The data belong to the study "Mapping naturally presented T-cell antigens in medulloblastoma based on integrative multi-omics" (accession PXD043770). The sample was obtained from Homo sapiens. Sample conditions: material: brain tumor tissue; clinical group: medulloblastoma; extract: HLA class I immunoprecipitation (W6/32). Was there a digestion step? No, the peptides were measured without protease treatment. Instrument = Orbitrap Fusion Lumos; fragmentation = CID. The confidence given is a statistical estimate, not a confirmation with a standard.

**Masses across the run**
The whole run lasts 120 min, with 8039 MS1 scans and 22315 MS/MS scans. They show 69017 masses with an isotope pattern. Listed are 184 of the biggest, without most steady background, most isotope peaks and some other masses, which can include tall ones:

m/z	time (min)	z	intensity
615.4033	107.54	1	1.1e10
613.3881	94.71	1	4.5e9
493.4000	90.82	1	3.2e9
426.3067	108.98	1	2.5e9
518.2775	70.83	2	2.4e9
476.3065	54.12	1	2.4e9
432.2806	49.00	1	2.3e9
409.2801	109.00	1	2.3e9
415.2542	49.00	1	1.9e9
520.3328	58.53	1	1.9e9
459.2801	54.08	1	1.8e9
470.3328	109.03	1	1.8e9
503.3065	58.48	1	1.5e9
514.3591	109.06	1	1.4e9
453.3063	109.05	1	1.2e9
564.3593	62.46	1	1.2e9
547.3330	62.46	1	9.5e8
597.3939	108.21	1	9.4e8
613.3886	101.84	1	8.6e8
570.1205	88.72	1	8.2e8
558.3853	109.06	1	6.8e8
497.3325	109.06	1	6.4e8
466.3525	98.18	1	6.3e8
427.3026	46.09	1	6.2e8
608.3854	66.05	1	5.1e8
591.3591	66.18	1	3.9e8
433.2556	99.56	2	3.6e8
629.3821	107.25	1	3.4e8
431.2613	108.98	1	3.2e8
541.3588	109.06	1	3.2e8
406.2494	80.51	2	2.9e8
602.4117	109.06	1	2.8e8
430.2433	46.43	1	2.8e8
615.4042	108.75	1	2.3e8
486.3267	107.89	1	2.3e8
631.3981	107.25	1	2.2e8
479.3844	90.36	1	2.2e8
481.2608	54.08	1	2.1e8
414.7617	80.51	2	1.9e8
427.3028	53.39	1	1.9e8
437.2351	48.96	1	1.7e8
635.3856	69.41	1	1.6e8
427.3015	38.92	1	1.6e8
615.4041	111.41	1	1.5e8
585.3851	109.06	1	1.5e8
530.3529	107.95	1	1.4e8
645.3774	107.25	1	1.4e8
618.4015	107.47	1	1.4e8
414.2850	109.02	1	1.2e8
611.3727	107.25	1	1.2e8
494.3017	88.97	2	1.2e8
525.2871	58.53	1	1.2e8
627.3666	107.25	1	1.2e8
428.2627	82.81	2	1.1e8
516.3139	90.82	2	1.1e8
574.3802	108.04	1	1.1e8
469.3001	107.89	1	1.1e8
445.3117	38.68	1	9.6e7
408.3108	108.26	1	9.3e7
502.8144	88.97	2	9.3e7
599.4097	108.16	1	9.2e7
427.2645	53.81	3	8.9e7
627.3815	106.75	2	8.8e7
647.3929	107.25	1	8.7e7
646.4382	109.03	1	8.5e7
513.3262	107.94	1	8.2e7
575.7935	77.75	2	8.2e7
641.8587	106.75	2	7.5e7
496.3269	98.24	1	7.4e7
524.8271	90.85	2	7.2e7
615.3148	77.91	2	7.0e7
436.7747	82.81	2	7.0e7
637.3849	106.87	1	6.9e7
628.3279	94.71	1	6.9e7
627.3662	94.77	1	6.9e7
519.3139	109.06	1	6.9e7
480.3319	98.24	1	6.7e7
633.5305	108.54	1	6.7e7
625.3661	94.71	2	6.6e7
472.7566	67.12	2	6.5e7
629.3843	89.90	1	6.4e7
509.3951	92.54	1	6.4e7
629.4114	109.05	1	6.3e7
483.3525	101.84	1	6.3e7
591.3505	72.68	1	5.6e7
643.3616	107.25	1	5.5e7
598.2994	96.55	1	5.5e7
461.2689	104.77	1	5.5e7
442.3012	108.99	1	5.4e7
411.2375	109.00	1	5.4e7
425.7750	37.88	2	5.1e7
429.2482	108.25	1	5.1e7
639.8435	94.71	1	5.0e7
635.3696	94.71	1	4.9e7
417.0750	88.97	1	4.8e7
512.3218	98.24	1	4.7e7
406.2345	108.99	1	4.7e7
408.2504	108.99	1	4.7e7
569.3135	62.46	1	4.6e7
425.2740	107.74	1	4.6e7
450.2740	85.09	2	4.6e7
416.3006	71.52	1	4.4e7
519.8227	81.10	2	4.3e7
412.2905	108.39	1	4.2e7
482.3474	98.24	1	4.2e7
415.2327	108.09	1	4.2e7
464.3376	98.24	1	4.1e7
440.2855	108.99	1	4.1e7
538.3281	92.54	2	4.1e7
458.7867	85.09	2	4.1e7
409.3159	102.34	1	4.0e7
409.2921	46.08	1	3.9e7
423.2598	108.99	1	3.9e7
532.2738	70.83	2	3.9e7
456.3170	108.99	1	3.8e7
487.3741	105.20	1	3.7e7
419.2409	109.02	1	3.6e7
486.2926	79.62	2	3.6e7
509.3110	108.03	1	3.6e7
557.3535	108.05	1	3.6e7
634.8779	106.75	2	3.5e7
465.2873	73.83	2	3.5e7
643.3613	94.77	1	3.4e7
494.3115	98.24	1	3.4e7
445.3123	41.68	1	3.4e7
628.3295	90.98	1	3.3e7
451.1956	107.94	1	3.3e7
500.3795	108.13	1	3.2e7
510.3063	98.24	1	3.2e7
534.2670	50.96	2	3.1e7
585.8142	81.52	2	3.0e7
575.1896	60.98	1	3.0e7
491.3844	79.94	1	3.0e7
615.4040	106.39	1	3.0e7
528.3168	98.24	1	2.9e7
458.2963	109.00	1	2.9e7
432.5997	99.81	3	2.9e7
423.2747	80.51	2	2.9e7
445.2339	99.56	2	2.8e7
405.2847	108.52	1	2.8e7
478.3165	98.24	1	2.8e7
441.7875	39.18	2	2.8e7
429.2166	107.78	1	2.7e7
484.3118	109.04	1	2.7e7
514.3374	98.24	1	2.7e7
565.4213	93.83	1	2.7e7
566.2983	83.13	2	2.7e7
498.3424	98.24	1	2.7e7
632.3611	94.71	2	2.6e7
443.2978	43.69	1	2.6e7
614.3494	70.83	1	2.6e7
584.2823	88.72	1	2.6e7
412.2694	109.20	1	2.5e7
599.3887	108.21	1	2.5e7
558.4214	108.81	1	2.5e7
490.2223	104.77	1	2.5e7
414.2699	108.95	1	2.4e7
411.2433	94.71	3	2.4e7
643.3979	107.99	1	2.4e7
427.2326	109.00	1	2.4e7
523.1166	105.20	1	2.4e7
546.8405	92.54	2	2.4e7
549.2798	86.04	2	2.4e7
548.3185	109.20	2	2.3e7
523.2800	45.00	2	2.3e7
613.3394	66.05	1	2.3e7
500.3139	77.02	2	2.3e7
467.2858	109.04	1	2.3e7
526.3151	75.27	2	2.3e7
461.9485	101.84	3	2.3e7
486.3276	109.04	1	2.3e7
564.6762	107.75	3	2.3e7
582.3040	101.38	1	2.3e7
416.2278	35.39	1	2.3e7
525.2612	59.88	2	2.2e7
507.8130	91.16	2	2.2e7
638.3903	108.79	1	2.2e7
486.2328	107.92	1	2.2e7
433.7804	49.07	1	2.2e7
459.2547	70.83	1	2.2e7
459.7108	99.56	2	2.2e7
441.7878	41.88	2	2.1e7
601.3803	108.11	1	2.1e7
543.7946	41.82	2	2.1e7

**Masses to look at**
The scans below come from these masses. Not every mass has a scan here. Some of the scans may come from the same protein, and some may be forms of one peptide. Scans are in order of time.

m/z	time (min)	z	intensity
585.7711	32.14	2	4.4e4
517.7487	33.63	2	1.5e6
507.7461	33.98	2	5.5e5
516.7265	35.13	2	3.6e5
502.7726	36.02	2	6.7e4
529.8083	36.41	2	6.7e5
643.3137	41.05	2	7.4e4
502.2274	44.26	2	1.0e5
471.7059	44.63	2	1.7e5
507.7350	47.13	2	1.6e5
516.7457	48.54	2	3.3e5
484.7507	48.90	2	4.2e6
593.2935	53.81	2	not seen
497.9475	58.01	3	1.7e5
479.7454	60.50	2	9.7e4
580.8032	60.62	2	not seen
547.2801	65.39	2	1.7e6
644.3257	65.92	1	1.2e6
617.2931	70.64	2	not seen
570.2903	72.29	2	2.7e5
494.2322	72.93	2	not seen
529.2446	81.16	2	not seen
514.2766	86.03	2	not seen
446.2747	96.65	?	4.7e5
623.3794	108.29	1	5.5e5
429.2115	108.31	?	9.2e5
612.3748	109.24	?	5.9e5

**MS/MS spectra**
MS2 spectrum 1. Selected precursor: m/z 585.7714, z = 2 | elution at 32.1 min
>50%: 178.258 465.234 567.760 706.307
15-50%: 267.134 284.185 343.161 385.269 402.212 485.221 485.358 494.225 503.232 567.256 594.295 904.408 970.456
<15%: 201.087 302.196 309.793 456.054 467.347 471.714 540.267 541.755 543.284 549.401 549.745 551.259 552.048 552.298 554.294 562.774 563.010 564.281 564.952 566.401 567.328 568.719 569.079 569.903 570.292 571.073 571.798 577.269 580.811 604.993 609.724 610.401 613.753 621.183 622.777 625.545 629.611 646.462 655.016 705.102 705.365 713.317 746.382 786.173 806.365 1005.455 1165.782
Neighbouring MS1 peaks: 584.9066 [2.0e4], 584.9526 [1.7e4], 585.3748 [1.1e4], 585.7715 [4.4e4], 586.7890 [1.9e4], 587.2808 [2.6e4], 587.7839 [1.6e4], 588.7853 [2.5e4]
Proposed peptide: AEEKTM(+15.99)PTTF (almost certain, 99%)
Source protein: Asparagine synthetase domain-containing protein 1 (ASNSD1, Q9NWL6)
Interpreted peaks: b(2) 201.087, y(2) 267.134, y(4) 465.234, b(9)-H2O++ 494.225, b(9)++ 503.232, b(6) 706.307, y(6) 713.317, b(8) 904.408, y(8) 970.456, b(9) 1005.455

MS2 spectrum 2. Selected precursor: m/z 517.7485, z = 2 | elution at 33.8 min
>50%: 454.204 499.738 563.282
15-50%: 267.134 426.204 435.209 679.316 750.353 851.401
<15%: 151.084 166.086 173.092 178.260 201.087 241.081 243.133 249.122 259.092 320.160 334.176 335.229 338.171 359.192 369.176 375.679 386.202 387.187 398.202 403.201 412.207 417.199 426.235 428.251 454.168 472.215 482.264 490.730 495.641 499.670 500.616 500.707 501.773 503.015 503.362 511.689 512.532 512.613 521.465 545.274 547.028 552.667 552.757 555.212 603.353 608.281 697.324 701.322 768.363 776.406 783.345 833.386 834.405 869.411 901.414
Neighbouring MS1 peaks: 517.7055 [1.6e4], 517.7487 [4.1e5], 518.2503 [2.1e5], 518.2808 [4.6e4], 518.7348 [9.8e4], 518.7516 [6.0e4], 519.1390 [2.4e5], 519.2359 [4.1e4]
Proposed peptide: EEGRPGAATF (almost certain, 99%)
Source protein: Transcription factor E3 (TFE3, P19532)
Interpreted peaks: y(1) 166.086, int. AT 173.092, b(2)-H2O 241.081, y(2)-H2O 249.122, b(2) 259.092, y(2) 267.134, y(3)-H2O 320.160, y(3) 338.171, b(8)-H2O++ 375.679, int. PGAAT 398.202, b(9)-H2O++ 426.204, b(9)++ 435.209, b(4)-H2O 454.204, b(4) 472.215, y(6)-H2O 545.274, y(6) 563.282, b(6)-H2O 608.281, b(7)-H2O 679.316, b(7) 697.324, b(8)-H2O 750.353, b(8) 768.363, y(8) 776.406, b(9)-H2O 851.401, b(9) 869.411

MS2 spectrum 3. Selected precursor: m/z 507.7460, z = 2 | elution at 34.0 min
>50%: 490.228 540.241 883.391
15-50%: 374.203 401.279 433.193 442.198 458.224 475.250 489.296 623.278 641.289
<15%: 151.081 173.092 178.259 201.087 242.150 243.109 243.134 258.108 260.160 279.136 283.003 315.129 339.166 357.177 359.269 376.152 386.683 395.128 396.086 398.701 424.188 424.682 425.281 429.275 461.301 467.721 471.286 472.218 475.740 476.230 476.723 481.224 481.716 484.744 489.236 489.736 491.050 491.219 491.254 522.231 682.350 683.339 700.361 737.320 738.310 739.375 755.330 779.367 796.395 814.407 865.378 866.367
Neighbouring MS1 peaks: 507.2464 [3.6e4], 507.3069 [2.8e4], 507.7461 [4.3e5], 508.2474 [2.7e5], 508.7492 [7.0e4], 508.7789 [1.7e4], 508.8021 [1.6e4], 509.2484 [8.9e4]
Proposed peptide: AEGGPQTNQL (almost certain, 99%)
Source protein: Zinc finger and BTB domain-containing protein 20 (ZBTB20, Q9HC78)
Interpreted peaks: a(2) 173.092, b(2) 201.087, y(2)-H2O 242.150, int. NQ 243.109, y(2)-NH3 243.134, b(3) 258.108, y(2) 260.160, b(4) 315.129, y(3)-NH3 357.177, y(3) 374.203, y(4)-NH3 458.224, int. QTNQ 472.218, y(4) 475.250, b(6)-H2O 522.231, b(6) 540.241, b(7)-H2O 623.278, b(7) 641.289, y(6)-H2O 682.350, y(6)-NH3 683.339, y(6) 700.361, b(8)-H2O 737.320, b(8)-NH3 738.310, y(7)-H2O 739.375, b(8) 755.330, y(8)-H2O 796.395, y(8) 814.407, b(9)-H2O 865.378, b(9)-NH3 866.367, b(9) 883.391

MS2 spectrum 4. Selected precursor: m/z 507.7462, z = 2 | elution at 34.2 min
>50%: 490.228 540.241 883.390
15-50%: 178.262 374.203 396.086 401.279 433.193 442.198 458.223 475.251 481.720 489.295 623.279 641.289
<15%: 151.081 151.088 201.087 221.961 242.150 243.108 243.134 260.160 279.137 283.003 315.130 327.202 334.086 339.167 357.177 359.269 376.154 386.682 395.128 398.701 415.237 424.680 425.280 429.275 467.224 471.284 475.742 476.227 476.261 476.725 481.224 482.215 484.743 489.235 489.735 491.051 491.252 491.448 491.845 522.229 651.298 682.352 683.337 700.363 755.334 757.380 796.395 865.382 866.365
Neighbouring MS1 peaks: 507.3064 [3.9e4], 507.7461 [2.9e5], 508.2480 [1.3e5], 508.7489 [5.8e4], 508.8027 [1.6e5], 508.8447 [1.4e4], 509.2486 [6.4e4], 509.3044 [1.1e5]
The same precursor as scan 3 and at about the same time. Shared peaks include that scan's b(6), b(7), b(8), b(9), y(2), y(3), y(4) and y(6).
Proposed peptide: AEGGPQTNQL (almost certain, 99%)
Source protein: Zinc finger and BTB domain-containing protein 20 (ZBTB20, Q9HC78)
Interpreted peaks: b(2) 201.087, y(2)-H2O 242.150, int. NQ 243.108, y(2)-NH3 243.134, y(2) 260.160, b(4) 315.130, y(3)-NH3 357.177, y(3) 374.203, y(4)-NH3 458.223, y(4) 475.251, b(6)-H2O 522.229, b(6) 540.241, b(7)-H2O 623.279, b(7) 641.289, y(6)-H2O 682.352, y(6)-NH3 683.337, y(6) 700.363, b(8) 755.334, y(7) 757.380, y(8)-H2O 796.395, b(9)-H2O 865.382, b(9)-NH3 866.365, b(9) 883.390

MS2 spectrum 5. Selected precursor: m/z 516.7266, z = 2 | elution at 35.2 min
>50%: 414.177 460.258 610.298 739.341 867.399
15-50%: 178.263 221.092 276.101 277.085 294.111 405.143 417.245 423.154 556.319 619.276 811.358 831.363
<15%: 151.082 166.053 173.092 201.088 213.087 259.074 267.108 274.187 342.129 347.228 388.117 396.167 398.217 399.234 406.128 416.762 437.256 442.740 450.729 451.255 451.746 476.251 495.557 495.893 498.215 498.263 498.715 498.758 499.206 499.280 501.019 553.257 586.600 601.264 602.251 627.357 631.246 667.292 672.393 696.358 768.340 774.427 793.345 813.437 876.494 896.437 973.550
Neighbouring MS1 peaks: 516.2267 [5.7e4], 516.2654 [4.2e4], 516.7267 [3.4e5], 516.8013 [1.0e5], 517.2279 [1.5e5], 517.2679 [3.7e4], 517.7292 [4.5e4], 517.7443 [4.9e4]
Proposed peptide: HEFPVEQM(+15.99) (almost certain, 99%)
Source protein: BLOC-3 complex member HPS4 (HPS4, Q9NQG7)
Interpreted peaks: y(1) 166.053, b(2) 267.108, y(2)-H2O 276.101, y(2)-NH3 277.085, y(2) 294.111, b(3)-H2O 396.167, y(3)-H2O 405.143, y(3)-NH3 406.128, b(3) 414.177, y(3) 423.154, y(5)-H2O 601.264, y(5)-NH3 602.251, b(5) 610.298, y(5) 619.276, b(6) 739.341, b(7) 867.399

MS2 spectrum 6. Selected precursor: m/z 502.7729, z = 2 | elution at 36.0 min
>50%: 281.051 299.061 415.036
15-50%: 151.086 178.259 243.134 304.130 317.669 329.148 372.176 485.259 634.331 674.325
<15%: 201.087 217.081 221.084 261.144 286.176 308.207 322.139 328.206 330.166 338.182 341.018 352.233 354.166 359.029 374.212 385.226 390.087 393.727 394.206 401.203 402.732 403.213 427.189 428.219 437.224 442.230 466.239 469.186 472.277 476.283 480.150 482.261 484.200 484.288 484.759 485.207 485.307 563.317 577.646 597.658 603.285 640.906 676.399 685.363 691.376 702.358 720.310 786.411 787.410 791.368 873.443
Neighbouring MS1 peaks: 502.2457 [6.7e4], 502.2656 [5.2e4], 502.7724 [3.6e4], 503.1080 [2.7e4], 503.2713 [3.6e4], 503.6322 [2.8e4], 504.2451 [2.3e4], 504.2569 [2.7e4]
Proposed peptide: AEQLSRTSL (almost certain, 99%)
Source protein: Cytospin-B (SPECC1, Q5M775)
Interpreted peaks: b(2) 201.087, b(3) 329.148, y(7)-H2O++ 393.727, y(7)++ 402.732, b(8)-H2O++ 428.219, b(8)++ 437.224, b(4) 442.230, y(4) 476.283, y(5) 563.317, y(6) 676.399, b(6) 685.363, b(7) 786.411, b(8) 873.443
Probably mixed in: SEIAVGHQY, charge 2, m/z 502.25; its peaks: b(2) 217.081, b(3) 330.166, b(4) 401.203, y(5) 603.285, y(6) 674.325, y(7) 787.410

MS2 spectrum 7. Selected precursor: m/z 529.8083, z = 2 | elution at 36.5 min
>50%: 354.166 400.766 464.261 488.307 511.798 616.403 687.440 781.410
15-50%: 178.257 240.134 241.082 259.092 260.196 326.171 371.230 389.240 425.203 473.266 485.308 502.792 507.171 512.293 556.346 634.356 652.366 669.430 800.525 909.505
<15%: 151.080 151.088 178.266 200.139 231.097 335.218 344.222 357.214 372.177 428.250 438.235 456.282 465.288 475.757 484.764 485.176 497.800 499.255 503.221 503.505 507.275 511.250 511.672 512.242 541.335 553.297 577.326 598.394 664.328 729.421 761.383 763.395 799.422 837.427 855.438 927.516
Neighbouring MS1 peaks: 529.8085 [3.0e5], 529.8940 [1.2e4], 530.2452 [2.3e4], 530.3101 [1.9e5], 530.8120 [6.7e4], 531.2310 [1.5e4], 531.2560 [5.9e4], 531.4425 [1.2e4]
Proposed peptide: EEIAKVEKL (almost certain, 99%)
Source protein: Transmembrane emp24 domain-containing protein 10 (TMED10, P49755)
Interpreted peaks: int. AK 200.139, a(2) 231.097, b(2)-H2O 241.082, b(2) 259.092, y(2) 260.196, y(6)-H2O++ 335.218, y(6)++ 344.222, b(3)-H2O 354.166, int. KVE 357.214, y(3)-H2O 371.230, b(3) 372.177, y(3) 389.240, y(7)++ 400.766, b(4)-H2O 425.203, int. AKVE 428.250, y(8)-H2O++ 456.282, b(8)++ 464.261, y(8)++ 465.288, int. KVEK 485.308, y(4) 488.307, b(5)-H2O 553.297, y(5)-H2O 598.394, y(5) 616.403, b(6)-H2O 652.366, y(6)-H2O 669.430, y(6) 687.440, b(7)-H2O 781.410, b(7) 799.422, y(7) 800.525, b(8)-H2O 909.505, b(8) 927.516

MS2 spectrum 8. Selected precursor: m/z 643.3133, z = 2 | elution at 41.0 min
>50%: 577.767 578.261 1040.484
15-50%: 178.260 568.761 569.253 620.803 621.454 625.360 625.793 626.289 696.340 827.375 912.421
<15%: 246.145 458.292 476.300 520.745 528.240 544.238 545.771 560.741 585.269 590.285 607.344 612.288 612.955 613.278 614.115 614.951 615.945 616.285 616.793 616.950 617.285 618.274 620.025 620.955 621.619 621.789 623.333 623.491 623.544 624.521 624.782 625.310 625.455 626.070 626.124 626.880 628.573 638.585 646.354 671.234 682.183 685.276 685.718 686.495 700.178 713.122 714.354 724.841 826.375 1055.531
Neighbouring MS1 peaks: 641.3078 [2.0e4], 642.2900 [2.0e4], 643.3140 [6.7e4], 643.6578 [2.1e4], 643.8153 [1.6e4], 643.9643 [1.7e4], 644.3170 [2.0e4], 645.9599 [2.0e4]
Proposed peptide: TEM(+15.99)LVHNAQNL (almost certain, 98%)
Source protein: Vinculin (VCL, P18206)
Interpreted peaks: y(2) 246.145, b(9)++ 520.745, b(10)-H2O++ 568.761, b(10)-NH3++ 569.253, b(10)++ 577.767, b(5) 590.285, y(6) 696.340, b(8) 912.421, b(9) 1040.484, y(9) 1055.531

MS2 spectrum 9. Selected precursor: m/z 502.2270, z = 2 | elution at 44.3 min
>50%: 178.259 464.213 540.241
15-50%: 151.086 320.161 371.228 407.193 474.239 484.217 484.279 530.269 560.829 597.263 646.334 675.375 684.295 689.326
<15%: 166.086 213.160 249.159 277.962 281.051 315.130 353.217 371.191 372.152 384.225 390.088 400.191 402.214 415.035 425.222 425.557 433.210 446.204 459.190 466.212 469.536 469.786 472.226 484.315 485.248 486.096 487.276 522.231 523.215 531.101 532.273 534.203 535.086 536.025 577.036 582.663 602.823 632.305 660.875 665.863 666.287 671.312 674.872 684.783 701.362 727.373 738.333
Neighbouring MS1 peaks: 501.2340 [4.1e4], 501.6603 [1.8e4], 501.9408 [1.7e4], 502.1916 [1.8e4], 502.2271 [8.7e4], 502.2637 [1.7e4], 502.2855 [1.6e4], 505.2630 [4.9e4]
Proposed peptide: GEQGPAGSPGF (almost certain, 99%)
Source protein: Collagen alpha-1(I) chain (COL1A1, P02452)
Interpreted peaks: y(1) 166.086, b(3) 315.130, y(3) 320.161, b(4) 372.152, y(4) 407.193, y(5)-H2O 446.204, y(5) 464.213, b(6)-H2O 522.231, b(6)-NH3 523.215, b(6) 540.241, b(7) 597.263, y(7) 632.305, b(8)-H2O 666.287, y(8)-H2O 671.312, b(8) 684.295, y(8) 689.326

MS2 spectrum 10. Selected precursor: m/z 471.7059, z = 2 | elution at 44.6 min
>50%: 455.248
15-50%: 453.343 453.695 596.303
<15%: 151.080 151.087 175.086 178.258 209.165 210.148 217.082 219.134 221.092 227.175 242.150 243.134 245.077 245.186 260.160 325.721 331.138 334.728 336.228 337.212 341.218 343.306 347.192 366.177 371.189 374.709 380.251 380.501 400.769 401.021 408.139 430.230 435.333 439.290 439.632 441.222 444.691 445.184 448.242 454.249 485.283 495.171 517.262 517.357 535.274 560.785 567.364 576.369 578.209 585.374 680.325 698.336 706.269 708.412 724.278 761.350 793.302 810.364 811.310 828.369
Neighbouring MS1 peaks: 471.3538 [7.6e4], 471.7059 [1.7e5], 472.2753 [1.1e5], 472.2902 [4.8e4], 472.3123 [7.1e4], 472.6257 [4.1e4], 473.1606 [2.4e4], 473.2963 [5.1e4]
Proposed peptide: DEYSTQSL (almost certain, 99%)
Source protein: Spectrin beta chain, non-erythrocytic 1 (SPTBN1, Q01082)
Interpreted peaks: a(2) 217.082, y(2) 219.134, b(2) 245.077, y(3) 347.192, b(3) 408.139, y(4)-H2O 430.230, y(4) 448.242, b(4) 495.171, y(5)-H2O 517.262, y(5) 535.274, b(5)-H2O 578.209, y(6)-H2O 680.325, y(6) 698.336, b(6)-H2O 706.269, b(6) 724.278, b(7)-H2O 793.302, b(7) 811.310

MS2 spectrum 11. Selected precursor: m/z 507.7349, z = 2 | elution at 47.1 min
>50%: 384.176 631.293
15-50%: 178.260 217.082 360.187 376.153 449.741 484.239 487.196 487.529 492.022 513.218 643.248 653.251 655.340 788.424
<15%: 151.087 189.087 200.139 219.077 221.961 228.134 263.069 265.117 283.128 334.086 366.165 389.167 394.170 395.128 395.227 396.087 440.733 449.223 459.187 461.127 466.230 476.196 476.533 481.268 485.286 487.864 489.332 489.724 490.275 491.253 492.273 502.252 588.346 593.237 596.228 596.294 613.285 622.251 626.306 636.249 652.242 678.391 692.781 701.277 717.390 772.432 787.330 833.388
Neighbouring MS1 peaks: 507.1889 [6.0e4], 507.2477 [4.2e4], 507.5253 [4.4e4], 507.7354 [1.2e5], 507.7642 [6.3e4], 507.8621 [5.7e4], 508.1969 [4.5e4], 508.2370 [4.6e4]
Proposed peptide: SETALETTY (almost certain, 99%)
Source protein: Phostensin (PPP1R18, Q6NYC8)
Interpreted peaks: a(2) 189.087, b(2) 217.082, y(2)-H2O 265.117, y(2) 283.128, y(3)-H2O 366.165, y(3) 384.176, b(4) 389.167, b(5)-H2O 484.239, b(5) 502.252, y(4) 513.218, b(6)-H2O 613.285, y(5) 626.306, b(6) 631.293, b(8) 833.388
Probably mixed in: NLAENISRV, charge 2, m/z 508.28; its peaks: b(2) 228.134, y(5) 588.346, b(6) 655.340, y(6) 717.390, y(7) 788.424

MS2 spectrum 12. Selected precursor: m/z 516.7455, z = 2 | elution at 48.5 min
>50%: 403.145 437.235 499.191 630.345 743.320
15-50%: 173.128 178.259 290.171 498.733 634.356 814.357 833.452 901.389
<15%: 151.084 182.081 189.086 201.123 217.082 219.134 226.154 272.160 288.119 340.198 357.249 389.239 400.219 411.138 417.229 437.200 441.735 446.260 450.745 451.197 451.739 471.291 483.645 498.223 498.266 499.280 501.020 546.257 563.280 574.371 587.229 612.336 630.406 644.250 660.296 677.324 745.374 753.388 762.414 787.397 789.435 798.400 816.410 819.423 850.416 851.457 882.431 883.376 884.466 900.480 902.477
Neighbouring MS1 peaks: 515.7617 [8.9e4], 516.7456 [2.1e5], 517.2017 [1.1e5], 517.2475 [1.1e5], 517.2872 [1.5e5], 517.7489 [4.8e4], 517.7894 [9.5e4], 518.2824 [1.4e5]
Proposed peptide: SEADPSGVASI (almost certain, 99%)
Source protein: Apoptosis regulatory protein Siva (SIVA1, O15304)
Interpreted peaks: a(2) 189.086, y(2)-H2O 201.123, b(2) 217.082, y(2) 219.134, y(3)-H2O 272.160, b(3) 288.119, y(3) 290.171, y(4) 389.239, b(4) 403.145, y(5) 446.260, b(6) 587.229, y(7)-H2O 612.336, y(7) 630.345, b(7) 644.250, b(8) 743.320, y(8) 745.374, y(9)-H2O 798.400, b(9) 814.357, y(9) 816.410, b(10)-H2O 883.376, b(10) 901.389
Probably mixed in: SLAQYNPKL, charge 2, m/z 517.29; its peaks: y(3) 357.249, b(4) 400.219, y(4) 471.291, b(5) 563.280, y(5) 634.356, b(6) 677.324, y(6) 762.414, y(7) 833.452, b(8) 902.477

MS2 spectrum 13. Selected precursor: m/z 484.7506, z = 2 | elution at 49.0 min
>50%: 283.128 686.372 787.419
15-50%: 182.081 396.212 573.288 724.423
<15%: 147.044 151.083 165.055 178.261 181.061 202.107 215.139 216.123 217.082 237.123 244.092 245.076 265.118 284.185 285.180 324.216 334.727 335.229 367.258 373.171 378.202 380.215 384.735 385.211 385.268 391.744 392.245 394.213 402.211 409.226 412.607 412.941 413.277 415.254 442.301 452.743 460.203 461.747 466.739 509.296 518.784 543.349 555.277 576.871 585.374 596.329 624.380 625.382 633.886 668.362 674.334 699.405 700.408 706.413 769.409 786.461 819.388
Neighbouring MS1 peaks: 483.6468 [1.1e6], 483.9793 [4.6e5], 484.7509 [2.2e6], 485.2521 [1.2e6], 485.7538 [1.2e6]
Proposed peptide: DEKSIITY (almost certain, 99%)
Source protein: Spectrin beta chain, non-erythrocytic 1 (SPTBN1, Q01082) (or a close relative)
Interpreted peaks: y(1) 182.081, int. IT 215.139, a(2) 217.082, b(2) 245.076, y(2)-H2O 265.118, y(2) 283.128, b(3) 373.171, y(3)-H2O 378.202, b(7)-H2O++ 385.211, b(7)++ 394.213, y(3) 396.212, int. SIIT 415.254, int. KSII 442.301, b(4) 460.203, y(4) 509.296, b(5)-H2O 555.277, b(5) 573.288, y(5) 596.329, b(6)-H2O 668.362, b(6) 686.372, y(6)-H2O 706.413, y(6) 724.423, b(7)-H2O 769.409, b(7) 787.419

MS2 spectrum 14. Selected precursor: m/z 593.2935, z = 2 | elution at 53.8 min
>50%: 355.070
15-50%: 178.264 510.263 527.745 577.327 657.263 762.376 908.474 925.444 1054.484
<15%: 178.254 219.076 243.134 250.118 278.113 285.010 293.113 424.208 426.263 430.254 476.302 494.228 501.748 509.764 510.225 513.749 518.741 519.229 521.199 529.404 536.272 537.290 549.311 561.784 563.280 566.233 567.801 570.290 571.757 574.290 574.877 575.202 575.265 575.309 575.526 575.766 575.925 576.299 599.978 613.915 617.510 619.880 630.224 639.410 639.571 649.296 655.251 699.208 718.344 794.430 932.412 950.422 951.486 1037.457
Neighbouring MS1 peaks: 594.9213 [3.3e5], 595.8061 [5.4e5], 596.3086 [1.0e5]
Proposed peptide: NYNEKIYEL (almost certain, 99%)
Source protein: Ubiquitin recognition factor in ER-associated degradation protein 1 (UFD1, Q92890)
Interpreted peaks: y(2)-H2O 243.134, a(2) 250.118, b(2) 278.113, y(3) 424.208, b(8)-H2O++ 518.741, b(8)-NH3++ 519.229, b(4) 521.199, b(8)++ 527.745, y(8)++ 536.272, y(4) 537.290, b(5) 649.296, b(6) 762.376, y(6) 794.430, y(7) 908.474, b(7) 925.444, b(8)-NH3 1037.457, b(8) 1054.484

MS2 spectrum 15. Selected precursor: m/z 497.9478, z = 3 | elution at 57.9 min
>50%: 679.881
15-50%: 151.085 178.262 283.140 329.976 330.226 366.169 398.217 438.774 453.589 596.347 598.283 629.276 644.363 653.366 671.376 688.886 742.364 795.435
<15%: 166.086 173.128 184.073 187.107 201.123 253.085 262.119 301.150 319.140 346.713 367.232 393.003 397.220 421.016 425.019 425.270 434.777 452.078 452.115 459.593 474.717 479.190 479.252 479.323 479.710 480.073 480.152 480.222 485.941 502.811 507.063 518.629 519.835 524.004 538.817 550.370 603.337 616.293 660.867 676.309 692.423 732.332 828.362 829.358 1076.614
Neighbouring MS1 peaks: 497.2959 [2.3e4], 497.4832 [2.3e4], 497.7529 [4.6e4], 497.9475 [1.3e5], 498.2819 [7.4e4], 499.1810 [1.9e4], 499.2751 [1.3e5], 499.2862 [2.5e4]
Proposed peptide: unassigned

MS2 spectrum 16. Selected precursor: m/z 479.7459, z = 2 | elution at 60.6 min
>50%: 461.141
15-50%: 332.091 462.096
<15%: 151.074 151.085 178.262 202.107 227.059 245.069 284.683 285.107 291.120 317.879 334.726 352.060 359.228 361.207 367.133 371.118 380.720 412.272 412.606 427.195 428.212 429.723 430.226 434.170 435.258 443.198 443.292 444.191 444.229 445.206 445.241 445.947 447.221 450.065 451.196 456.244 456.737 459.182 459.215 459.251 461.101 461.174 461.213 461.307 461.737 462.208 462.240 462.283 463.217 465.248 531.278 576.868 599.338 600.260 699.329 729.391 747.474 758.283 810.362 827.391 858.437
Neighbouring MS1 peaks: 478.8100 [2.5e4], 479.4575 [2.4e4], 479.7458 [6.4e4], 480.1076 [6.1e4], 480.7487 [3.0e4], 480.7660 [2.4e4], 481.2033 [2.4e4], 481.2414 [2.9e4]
Proposed peptide: AENLGDVQI (highly likely, 85%) or GLQEGDQVL (less likely, 5%)
Source protein: Mitochondrial disaggregase (CLPB, Q9H078)
Interpreted peaks (best match): y(3) 359.228, b(4) 428.212, y(4)-H2O 456.244, y(5) 531.278, b(6) 600.260, b(7) 699.329, b(8)-NH3 810.362, b(8) 827.391

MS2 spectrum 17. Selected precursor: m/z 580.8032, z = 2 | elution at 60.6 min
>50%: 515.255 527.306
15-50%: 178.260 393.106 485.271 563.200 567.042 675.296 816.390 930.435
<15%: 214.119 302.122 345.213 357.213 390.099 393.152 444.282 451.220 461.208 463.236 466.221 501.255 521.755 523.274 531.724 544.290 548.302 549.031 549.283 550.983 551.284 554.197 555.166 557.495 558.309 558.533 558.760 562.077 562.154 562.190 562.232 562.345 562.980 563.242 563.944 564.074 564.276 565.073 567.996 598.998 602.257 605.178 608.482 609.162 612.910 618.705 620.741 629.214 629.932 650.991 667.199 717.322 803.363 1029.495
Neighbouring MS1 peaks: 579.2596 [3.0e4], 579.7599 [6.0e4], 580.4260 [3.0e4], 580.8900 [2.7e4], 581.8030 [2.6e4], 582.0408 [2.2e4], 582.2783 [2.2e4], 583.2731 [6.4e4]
Proposed peptide: AELM(+15.99)QQVNVL (highly likely, 90%)
Source protein: Microtubule-associated protein RP/EB family member 1 (MAPRE1, Q15691)
Interpreted peaks: y(3) 345.213, y(4) 444.282, b(4) 461.208, b(6) 717.322, b(7) 816.390, b(8) 930.435, b(9) 1029.495

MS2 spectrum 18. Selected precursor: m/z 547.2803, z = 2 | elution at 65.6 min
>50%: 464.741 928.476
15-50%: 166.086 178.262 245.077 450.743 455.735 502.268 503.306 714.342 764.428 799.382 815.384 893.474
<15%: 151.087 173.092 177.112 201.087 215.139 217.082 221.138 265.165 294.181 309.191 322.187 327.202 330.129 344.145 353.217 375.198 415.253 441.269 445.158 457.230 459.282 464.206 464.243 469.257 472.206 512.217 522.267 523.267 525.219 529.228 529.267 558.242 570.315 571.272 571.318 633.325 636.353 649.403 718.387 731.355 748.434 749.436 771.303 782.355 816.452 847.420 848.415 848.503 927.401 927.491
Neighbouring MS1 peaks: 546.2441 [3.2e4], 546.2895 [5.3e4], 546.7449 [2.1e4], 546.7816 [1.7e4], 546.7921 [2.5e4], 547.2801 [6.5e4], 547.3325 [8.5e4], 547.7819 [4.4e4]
Proposed peptide: AEEDLRTLF (almost certain, 99%)
Source protein: Polypyrimidine tract-binding protein 2 (PTBP2, Q9UKA9)
Interpreted peaks: y(1) 166.086, a(2) 173.092, b(2) 201.087, b(3) 330.129, b(4) 445.158, b(8)-H2O++ 455.735, b(8)++ 464.741, b(5) 558.242, y(5) 649.403, b(6) 714.342, y(6) 764.428, b(7) 815.384, y(7) 893.474, b(8) 928.476

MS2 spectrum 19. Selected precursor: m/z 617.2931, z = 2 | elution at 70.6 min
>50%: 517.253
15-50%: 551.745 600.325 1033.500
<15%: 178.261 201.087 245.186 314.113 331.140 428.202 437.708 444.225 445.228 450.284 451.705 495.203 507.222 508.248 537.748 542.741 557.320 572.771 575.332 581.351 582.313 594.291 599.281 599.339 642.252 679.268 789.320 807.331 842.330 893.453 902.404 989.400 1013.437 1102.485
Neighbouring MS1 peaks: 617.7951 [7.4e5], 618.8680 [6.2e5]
Proposed peptide: AEPEDHYFLL (almost certain, 99%)
Source protein: Actin-related protein 3 (ACTR3, P61158)
Interpreted peaks: b(2) 201.087, y(2) 245.186, b(8)++ 495.203, y(8)-H2O++ 508.248, y(8)++ 517.253, b(9)-H2O++ 542.741, b(9)++ 551.745, y(9)-H2O++ 572.771, int. PEDHY 642.252, b(6) 679.268, int. PEDHYF 789.320, b(7) 842.330, b(8) 989.400, y(8) 1033.500, b(9) 1102.485

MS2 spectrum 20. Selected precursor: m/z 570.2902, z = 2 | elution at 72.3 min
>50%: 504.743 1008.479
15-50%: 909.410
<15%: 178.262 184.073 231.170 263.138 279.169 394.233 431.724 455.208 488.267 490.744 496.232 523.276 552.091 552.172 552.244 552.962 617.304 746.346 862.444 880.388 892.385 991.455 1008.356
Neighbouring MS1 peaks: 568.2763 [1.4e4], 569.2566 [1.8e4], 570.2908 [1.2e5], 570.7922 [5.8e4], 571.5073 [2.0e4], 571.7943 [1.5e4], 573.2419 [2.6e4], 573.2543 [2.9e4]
Proposed peptide: FLNNQEYVL (almost certain, 99%)
Source protein: Spectrin beta chain, non-erythrocytic 1 (SPTBN1, Q01082)
Interpreted peaks: y(2) 231.170, int. YV 263.138, y(3) 394.233, y(4) 523.276, b(5) 617.304, b(6) 746.346, b(7)-NH3 892.385, b(7) 909.410, b(8)-NH3 991.455, b(8) 1008.479

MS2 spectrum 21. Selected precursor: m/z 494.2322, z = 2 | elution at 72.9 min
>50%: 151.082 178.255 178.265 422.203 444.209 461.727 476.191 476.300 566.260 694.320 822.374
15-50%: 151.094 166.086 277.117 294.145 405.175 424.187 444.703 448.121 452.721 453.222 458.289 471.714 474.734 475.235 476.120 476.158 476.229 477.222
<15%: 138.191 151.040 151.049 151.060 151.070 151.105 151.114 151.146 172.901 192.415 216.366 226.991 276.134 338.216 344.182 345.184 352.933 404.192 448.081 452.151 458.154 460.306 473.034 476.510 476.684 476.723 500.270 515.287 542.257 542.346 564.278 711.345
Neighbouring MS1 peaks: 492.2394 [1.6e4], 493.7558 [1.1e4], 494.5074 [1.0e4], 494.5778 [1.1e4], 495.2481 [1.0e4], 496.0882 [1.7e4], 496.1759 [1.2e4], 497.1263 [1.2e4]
Proposed peptide: FEFAAQQF (almost certain, 99%)
Source protein: Hyaluronidase-2 (HYAL2, Q12891)
Interpreted peaks: y(1) 166.086, y(2)-H2O 276.134, b(2) 277.117, y(2) 294.145, y(3)-H2O 404.192, y(3)-NH3 405.175, y(3) 422.203, b(3) 424.187, y(5) 564.278, b(5) 566.260, b(6) 694.320, y(6) 711.345, b(7) 822.374

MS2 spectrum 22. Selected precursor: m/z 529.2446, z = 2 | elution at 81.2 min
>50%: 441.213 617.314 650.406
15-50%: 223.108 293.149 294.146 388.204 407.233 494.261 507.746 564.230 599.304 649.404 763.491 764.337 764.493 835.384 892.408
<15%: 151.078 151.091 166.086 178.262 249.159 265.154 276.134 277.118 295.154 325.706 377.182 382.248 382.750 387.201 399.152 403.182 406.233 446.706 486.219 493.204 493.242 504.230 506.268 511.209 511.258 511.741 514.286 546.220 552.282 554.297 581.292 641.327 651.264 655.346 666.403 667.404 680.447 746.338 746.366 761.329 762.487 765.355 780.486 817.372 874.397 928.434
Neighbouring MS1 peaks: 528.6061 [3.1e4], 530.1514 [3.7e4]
Proposed peptide: EEGTFSLAGF (almost certain, 99%)
Source protein: Protein CNPPD1 (CNPPD1, Q9BV87)
Interpreted peaks: y(1) 166.086, y(2) 223.108, y(3)-H2O 276.134, y(3) 294.146, b(4)-H2O 399.152, y(4) 407.233, y(5) 494.261, b(5)-H2O 546.220, b(5) 564.230, y(6) 641.327, b(6) 651.264, b(7)-H2O 746.338, b(7) 764.337, b(8)-H2O 817.372, b(8) 835.384, b(9)-H2O 874.397, b(9) 892.408, y(9) 928.434
Probably mixed in: AETTTLFQF, charge 2, m/z 529.26; its peaks: b(4) 403.182, y(3) 441.213, b(5) 504.230, y(4) 554.297, b(6) 617.314, y(5) 655.346

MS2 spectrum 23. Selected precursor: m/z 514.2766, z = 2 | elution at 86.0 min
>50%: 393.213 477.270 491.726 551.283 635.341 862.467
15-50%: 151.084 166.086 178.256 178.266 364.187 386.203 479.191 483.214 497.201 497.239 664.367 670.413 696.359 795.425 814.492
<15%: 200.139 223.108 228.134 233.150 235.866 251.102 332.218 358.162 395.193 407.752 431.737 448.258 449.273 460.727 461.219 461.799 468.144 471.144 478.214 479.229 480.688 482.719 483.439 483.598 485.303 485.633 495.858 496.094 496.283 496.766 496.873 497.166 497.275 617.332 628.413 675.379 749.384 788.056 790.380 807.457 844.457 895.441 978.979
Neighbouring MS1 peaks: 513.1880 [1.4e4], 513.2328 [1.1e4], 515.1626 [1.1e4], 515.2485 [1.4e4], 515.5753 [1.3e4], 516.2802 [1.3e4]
Proposed peptide: SYLIGTNLF (about even, 50%) or SYLIGTNIF (about even, 50%)
Source protein: Chromaffin granule amine transporter (SLC18A1, P54219) (or a close relative)
Interpreted peaks (best match): y(1) 166.086, int. NL-CO 200.139, a(2) 223.108, int. NL 228.134, b(2) 251.102, b(3) 364.187, int. IGTN 386.203, y(3) 393.213, a(4) 449.273, b(4) 477.270, y(5) 551.283, b(6)-H2O 617.332, b(6) 635.341, y(6) 664.367, b(7) 749.384, b(8)-H2O 844.457, b(8) 862.467

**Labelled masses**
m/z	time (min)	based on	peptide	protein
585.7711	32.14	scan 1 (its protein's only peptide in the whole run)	AEEKTM(+15.99)PTTF	ASNSD1 (rests on one peptide)
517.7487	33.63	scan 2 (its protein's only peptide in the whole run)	EEGRPGAATF	TFE3 (rests on one peptide)
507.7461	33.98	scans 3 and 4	AEGGPQTNQL	ZBTB20
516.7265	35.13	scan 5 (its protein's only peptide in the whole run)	HEFPVEQM(+15.99)	HPS4 (rests on one peptide)
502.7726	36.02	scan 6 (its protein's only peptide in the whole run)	AEQLSRTSL	SPECC1 (rests on one peptide)
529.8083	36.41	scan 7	EEIAKVEKL	TMED10
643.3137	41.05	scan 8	TEM(+15.99)LVHNAQNL	VCL
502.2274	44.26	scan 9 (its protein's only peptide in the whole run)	GEQGPAGSPGF	COL1A1 (rests on one peptide)
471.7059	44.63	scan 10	DEYSTQSL	SPTBN1
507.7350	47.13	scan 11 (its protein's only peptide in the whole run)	SETALETTY	PPP1R18 (rests on one peptide)
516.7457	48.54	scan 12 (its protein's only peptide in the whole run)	SEADPSGVASI	SIVA1 (rests on one peptide)
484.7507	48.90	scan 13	DEKSIITY	SPTBN1 (or a close relative)
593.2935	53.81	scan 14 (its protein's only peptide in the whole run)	NYNEKIYEL	UFD1 (rests on one peptide)
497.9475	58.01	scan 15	unknown	-
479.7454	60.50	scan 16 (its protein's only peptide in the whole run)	AENLGDVQI	CLPB (rests on one peptide)
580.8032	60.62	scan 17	AELM(+15.99)QQVNVL	MAPRE1
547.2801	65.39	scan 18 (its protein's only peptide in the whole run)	AEEDLRTLF	PTBP2 (rests on one peptide)
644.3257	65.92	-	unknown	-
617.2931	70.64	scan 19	AEPEDHYFLL	ACTR3
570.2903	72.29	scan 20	FLNNQEYVL	SPTBN1
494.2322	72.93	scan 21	FEFAAQQF	HYAL2
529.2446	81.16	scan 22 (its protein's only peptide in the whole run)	EEGTFSLAGF	CNPPD1 (rests on one peptide)
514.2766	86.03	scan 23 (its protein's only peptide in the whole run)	SYLIGTNLF (I or L uncertain)	SLC18A1 (or a close relative) (rests on one peptide)
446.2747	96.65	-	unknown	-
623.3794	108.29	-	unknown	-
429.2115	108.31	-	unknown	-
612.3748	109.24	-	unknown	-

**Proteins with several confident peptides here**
- Scans 10, 13 and 20: 3 peptides of Spectrin beta chain, non-erythrocytic 1 (SPTBN1, Q01082). These scans cover residues 262-269, 775-782 and 1184-1192 of its 2364 residues. 1 of the peptides could also come from a close relative.